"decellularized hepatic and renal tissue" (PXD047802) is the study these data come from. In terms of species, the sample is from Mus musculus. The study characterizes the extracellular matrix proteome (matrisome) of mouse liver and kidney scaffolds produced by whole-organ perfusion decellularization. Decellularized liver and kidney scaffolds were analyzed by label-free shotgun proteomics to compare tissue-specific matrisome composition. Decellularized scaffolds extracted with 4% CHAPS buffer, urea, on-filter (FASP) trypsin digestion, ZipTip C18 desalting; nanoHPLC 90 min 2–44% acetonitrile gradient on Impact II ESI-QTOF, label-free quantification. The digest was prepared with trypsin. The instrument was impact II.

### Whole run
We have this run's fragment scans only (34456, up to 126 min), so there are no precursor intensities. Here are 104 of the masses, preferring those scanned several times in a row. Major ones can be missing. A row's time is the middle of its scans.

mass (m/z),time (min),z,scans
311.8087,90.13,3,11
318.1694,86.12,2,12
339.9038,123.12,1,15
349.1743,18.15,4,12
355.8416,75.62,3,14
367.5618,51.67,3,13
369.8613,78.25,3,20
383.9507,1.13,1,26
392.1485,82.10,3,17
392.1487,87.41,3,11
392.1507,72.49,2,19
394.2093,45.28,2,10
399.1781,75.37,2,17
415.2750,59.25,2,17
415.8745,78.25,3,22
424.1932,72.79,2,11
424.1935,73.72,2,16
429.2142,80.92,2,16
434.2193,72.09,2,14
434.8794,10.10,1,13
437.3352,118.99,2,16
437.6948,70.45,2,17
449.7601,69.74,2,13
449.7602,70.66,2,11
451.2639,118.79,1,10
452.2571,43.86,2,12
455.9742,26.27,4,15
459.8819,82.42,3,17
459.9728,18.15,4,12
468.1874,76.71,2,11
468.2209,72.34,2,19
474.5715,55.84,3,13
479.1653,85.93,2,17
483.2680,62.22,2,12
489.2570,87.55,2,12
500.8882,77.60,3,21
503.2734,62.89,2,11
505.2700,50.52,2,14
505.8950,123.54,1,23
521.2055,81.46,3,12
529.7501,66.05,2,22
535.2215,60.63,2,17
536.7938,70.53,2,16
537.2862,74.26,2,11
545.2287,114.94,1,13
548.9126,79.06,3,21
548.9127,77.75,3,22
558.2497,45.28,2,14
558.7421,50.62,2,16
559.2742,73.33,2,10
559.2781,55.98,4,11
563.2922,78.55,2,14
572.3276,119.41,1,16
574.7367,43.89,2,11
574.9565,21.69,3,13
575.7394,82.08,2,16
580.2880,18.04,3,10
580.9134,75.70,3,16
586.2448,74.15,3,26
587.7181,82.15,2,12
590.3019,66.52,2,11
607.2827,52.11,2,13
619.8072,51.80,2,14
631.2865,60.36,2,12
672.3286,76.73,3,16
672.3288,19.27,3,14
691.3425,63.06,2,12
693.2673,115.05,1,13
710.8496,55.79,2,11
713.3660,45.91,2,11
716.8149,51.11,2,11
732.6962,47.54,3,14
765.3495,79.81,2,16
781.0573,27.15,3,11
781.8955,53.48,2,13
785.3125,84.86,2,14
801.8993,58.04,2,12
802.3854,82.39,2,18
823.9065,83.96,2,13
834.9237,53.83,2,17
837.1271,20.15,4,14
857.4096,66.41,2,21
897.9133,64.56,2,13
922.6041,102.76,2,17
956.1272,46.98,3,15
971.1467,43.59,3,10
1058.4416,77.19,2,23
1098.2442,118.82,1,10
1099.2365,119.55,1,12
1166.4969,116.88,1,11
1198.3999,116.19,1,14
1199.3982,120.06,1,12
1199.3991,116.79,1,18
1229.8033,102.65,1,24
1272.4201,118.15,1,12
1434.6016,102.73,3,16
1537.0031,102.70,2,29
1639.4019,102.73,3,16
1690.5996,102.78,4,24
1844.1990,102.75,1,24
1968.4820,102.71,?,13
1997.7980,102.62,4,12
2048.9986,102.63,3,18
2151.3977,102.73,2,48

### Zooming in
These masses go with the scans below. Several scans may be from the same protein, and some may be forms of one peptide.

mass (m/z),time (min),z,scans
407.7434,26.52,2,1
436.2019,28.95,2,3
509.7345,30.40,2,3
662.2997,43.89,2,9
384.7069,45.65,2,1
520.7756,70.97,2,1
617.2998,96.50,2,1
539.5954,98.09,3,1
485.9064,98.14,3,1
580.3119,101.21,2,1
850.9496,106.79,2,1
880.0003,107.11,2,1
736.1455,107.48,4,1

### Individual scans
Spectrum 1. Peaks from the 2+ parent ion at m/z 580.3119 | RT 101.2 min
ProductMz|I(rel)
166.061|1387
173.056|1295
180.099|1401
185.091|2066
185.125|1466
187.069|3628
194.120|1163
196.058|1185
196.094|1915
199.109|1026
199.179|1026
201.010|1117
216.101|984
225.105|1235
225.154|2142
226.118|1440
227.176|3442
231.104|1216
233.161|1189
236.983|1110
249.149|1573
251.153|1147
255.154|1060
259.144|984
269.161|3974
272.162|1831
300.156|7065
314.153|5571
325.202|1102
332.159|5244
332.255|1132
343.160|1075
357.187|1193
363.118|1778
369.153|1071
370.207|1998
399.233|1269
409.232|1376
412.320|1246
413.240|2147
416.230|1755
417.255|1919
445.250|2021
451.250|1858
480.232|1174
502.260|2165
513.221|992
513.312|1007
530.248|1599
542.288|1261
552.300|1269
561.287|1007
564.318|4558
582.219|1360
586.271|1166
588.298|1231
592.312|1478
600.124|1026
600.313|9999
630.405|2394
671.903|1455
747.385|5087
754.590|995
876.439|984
Ion assignments:
269.161 → y2
416.230 → y3
600.313 → y5
747.385 → y6
187.069 → b2
300.156 → b3
413.240 → b4
251.153 → y2-H2O
272.162 → a3
314.153 → int. FPS-H2O
332.159 → int. FPS
Likeliest peptide: DAILFPSFIH (70%); alternatively DALLFPSFIH (30%)
These differ only by I and L, which have the same mass.

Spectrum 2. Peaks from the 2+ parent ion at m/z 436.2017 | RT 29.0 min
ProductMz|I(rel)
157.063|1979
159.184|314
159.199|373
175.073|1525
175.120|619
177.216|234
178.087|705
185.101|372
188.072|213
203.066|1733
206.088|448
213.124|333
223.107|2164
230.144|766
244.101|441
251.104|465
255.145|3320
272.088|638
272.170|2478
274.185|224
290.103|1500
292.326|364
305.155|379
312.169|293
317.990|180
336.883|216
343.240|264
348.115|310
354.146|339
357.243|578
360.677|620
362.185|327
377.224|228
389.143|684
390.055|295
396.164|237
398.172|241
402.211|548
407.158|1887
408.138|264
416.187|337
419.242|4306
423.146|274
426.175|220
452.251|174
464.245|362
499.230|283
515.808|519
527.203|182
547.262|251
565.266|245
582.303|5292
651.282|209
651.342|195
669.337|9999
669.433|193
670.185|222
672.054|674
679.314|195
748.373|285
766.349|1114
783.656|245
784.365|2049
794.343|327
Ion assignments:
175.120 → y1
272.170 → y2
419.242 → y3
582.303 → y4
669.337 → y5
784.365 → y6
203.066 → b2
290.103 → b3
255.145 → y2-NH3
402.211 → y3-NH3
766.349 → y6-H2O
272.088 → b3-H2O
175.073 → a2
223.107 → int. SY-CO
251.104 → int. SY
398.172 → int. SYF
Likeliest peptide: SDSYFPR (99%)

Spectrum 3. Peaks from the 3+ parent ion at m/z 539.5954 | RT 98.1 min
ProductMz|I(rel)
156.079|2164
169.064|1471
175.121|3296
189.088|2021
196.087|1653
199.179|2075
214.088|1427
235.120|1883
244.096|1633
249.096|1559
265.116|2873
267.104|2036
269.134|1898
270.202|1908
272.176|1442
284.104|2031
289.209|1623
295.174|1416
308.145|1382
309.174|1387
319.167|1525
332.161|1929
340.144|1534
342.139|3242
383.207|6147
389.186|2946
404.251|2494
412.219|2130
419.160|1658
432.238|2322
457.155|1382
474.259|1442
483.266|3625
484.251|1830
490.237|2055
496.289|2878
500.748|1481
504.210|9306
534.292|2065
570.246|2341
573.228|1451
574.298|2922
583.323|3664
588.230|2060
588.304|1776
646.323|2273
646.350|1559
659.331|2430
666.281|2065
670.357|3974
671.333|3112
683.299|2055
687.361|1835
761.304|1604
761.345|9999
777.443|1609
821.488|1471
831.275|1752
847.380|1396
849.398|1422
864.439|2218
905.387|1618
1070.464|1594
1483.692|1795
Ion assignments:
156.079 → y1
383.207 → y3
496.289 → y4
583.323 → y5
670.357 → y6
412.219 → b4
483.266 → b5
646.323 → b6
761.345 → b7
267.104 → y2-NH3
389.186 → int. PGAY
504.210 → int. PGAYD
Likeliest peptide: KEPGAYDWSSIVQH (99%)

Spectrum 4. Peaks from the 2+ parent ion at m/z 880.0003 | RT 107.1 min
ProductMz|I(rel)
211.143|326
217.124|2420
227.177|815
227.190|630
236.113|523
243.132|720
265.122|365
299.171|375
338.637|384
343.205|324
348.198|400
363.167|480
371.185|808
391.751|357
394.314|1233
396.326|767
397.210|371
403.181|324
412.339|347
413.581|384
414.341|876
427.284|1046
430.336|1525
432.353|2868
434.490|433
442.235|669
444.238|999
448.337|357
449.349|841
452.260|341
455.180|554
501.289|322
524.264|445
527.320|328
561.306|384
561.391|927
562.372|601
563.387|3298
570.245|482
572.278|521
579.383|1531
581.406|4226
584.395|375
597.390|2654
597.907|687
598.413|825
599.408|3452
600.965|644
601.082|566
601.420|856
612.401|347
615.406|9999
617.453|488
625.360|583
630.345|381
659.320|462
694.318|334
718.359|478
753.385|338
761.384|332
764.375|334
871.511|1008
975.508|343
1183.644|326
Ion assignments:
871.511 → y8
348.198 → b3
Likeliest peptide: YALQELLGDITLVIPT (40%)

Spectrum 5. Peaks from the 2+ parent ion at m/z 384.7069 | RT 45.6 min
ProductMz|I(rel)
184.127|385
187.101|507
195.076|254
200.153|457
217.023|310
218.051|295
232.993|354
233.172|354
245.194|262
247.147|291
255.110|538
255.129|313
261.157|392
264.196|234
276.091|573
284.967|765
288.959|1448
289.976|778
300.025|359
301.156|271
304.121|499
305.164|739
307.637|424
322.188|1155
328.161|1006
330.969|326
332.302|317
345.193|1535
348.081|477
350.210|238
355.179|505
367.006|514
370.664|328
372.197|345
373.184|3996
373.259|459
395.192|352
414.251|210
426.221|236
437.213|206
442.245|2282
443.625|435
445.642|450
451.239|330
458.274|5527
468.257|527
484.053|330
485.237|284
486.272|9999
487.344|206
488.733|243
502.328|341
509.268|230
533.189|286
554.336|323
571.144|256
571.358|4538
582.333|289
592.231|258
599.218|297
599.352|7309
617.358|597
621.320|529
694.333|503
Ion assignments: -
Likeliest peptide: not identified

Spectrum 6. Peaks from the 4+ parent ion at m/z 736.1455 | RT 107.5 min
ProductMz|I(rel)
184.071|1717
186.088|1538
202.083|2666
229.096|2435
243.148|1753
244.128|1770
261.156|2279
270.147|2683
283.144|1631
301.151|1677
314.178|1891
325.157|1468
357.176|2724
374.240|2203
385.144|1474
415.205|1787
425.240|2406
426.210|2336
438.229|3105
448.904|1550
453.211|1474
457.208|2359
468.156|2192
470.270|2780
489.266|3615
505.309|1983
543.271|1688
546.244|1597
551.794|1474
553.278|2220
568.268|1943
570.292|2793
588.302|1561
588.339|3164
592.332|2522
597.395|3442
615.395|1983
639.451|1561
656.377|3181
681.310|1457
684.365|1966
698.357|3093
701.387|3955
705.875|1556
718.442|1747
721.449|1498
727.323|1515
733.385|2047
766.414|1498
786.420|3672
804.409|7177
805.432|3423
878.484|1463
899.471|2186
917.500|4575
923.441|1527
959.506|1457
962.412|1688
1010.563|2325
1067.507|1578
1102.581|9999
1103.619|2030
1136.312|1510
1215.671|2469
Ion assignments:
261.156 → y2
374.240 → y3
489.266 → y4
588.339 → y5
804.409 → y7
917.500 → y8
1102.581 → y10
551.794 → y10++
1215.671 → y11
786.420 → y14++
202.083 → b2
301.151 → b3
588.302 → b6
701.387 → b7
243.148 → y2-H2O
244.128 → y2-NH3
543.271 → y10-NH3++
184.071 → b2-H2O
283.144 → b3-H2O
457.208 → b5-H2O
570.292 → b6-H2O
684.365 → b7-NH3
186.088 → int. GQ
229.096 → int. NN
357.176 → int. LDQ
Likeliest peptide: NSVSSLLSQLNNLLDQLGQLDTVDLNK (99%)

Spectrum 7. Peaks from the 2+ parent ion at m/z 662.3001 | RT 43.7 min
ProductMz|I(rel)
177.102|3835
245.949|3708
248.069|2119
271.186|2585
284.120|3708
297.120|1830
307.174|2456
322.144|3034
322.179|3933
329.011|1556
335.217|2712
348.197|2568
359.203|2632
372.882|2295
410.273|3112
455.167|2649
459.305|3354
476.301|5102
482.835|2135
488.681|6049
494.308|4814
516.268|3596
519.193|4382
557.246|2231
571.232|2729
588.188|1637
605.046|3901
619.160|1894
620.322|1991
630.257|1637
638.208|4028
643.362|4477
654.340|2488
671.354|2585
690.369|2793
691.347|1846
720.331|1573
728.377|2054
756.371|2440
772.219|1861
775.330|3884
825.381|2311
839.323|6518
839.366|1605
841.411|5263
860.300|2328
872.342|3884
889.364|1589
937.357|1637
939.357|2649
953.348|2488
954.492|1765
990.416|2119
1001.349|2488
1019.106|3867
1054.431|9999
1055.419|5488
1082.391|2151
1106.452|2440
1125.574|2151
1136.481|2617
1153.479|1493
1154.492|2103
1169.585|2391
Ion assignments:
839.323 → y6
953.348 → y7
1054.431 → y8
1153.479 → y9
671.354 → b6
775.330 → y6-CH4SO
889.364 → y7-CH4SO
990.416 → y8-CH4SO
519.193 → y8-NH3++
1154.492 → y9 isotope
Likeliest peptide: GIVTNWDDM[Oxidation]EK (55%)

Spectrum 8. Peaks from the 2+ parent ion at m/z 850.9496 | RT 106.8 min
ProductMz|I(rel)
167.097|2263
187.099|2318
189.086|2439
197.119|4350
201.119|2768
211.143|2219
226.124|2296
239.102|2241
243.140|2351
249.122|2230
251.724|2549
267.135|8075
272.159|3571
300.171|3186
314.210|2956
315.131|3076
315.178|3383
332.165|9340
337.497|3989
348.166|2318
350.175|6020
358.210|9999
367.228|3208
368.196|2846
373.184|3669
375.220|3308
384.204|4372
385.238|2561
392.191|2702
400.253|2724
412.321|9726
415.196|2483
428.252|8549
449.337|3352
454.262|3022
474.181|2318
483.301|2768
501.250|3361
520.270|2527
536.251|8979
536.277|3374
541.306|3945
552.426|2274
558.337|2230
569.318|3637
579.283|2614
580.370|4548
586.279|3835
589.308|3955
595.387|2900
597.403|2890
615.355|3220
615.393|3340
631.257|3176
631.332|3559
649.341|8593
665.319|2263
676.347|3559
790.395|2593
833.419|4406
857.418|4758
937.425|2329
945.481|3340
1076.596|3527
Ion assignments:
267.135 → y2
350.175 → b3
536.251 → b4
649.341 → b5
1076.596 → b10
249.122 → y2-H2O
536.277 → y5-H2O
332.165 → b3-H2O
631.332 → b5-H2O
945.481 → b9-H2O
314.210 → int. SIL
Likeliest peptide: YSVWIGGSILASLSTF (85%)

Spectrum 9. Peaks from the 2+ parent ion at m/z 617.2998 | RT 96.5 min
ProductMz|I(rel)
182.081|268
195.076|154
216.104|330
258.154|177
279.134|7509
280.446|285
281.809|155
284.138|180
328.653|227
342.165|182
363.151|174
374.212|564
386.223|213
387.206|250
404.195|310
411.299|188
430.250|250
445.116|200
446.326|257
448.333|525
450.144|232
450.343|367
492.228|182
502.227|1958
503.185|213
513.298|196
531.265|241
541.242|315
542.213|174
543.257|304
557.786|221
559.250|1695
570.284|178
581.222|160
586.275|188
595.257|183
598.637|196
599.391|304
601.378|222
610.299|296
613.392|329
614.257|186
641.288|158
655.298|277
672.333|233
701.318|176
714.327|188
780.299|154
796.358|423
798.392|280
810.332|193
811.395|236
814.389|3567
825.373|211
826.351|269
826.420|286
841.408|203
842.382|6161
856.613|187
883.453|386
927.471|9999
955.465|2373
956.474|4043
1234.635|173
Ion assignments:
182.081 → y1
279.134 → y2
258.154 → b2
502.227 → b4
559.250 → b5
328.653 → b6++
842.382 → b7
955.465 → b8
541.242 → b5-H2O
814.389 → a7
927.471 → a8
284.138 → int. PW
Likeliest peptide: TREDGPWIPY (99%)

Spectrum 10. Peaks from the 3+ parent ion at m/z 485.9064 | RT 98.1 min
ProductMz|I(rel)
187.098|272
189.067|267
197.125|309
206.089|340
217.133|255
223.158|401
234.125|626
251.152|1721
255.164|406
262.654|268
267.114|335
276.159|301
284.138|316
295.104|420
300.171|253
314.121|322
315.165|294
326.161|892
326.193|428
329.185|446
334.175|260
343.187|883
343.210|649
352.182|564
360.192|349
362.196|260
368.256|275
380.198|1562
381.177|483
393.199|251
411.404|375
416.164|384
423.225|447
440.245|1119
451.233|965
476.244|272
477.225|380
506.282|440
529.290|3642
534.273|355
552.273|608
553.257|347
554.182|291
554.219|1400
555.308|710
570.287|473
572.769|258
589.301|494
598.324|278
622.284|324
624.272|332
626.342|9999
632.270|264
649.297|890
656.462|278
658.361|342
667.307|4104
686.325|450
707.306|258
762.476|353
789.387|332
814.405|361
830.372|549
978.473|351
Ion assignments:
343.210 → y3
529.290 → y4
626.342 → y5
251.152 → b2
380.198 → b3
451.233 → b4
667.307 → b6
830.372 → b7
534.273 → b5-H2O
649.297 → b6-H2O
223.158 → a2
284.138 → int. PW
343.187 → int. WR
440.245 → int. PWR
Likeliest peptide: LHEATDYPWRPA (99%)

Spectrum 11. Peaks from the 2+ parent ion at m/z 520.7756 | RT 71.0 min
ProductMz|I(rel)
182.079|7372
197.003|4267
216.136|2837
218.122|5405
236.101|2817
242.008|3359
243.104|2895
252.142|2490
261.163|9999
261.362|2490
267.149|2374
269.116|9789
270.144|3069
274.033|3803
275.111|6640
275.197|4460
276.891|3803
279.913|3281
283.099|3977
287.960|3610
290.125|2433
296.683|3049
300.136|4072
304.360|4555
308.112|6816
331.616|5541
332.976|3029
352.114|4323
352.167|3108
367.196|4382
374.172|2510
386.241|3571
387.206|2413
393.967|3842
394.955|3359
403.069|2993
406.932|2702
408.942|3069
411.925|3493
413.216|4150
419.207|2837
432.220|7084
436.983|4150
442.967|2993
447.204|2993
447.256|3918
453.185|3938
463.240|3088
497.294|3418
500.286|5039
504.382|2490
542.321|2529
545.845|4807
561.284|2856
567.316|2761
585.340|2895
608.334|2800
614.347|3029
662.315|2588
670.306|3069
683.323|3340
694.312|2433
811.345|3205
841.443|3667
Ion assignments:
182.079 → y1
269.116 → y2
261.163 → b2
432.220 → b4
841.443 → b8-H2O
Likeliest peptide: FLGNQVLSY (95%)

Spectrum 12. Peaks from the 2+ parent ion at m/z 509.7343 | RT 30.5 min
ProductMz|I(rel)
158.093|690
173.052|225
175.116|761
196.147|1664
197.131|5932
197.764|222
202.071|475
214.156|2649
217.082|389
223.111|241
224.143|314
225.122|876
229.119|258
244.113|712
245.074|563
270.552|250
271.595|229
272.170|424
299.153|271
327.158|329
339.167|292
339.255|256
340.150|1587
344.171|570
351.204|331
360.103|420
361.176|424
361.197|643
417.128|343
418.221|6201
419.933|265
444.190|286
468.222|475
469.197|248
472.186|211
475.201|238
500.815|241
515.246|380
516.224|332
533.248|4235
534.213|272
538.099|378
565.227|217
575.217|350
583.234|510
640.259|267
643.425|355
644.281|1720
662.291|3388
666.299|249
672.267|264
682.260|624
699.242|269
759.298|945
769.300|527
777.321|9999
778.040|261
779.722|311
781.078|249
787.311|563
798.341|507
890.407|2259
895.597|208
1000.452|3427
Ion assignments:
175.116 → y1
361.197 → y2
418.221 → y3
533.248 → y4
662.291 → y5
777.321 → y6
890.407 → y7
158.093 → y1-NH3
344.171 → y2-NH3
515.246 → y4-H2O
516.224 → y4-NH3
644.281 → y5-H2O
759.298 → y6-H2O
224.143 → b2-H2O
225.122 → b2-NH3
339.167 → b3-H2O
340.150 → b3-NH3
469.197 → b4-NH3
583.234 → b5-H2O
640.259 → b6-H2O
214.156 → a2
229.119 → int. ID
360.103 → int. DED
417.128 → int. DEDG
Likeliest peptide: QIDEDGWR (99%)

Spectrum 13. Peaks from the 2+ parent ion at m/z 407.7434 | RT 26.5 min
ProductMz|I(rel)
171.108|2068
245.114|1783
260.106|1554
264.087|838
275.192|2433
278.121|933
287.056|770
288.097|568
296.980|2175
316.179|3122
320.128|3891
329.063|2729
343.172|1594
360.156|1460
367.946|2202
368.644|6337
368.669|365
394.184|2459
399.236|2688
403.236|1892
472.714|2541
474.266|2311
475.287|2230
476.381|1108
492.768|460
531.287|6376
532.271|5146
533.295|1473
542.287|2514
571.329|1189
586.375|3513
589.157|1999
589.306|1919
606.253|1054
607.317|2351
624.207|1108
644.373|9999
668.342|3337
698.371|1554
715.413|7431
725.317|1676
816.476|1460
Ion assignments:
403.236 → y3
474.266 → y4
531.287 → y5
644.373 → y6
715.413 → y7
698.371 → y7-NH3
399.236 → p-NH3++
Likeliest peptide: VALGAEVR (75%); alternatively VALNLER (10%); alternatively AVLGDALR (10%)
Different peptides fit this precursor.

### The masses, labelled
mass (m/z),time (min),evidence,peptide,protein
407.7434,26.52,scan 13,VALGAEVR (uncertain),"Ahcy, if the peptide is right"
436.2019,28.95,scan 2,SDSYFPR,Lamc1
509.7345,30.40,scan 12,QIDEDGWR,Lamc1
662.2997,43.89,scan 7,GIVTNWDDM[Oxidation]EK (uncertain),"Actg1 (or a close relative), if the peptide is right"
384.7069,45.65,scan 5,unassigned,-
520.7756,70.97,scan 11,FLGNQVLSY,Lamc1
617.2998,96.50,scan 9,TREDGPWIPY,Lamc1
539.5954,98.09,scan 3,KEPGAYDWSSIVQH,Inmt
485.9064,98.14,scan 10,LHEATDYPWRPA,Lamc1
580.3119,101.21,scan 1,DAILFPSFIH (I or L uncertain),Cat
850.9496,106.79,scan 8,YSVWIGGSILASLSTF,Actg1 (or a close relative)
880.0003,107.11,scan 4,YALQELLGDITLVIPT (only a guess),"Ces3a, if the peptide is right"
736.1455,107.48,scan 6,NSVSSLLSQLNNLLDQLGQLDTVDLNK,Lamc1

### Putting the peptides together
- Scans 2, 6, 9, 10, 11 and 12: 6 peptides of Laminin subunit gamma-1 (Lamc1, P02468). These scans cover residues 164-173, 518-525, 549-555, 563-571, 625-636 and 1506-1532 of its 1607 residues.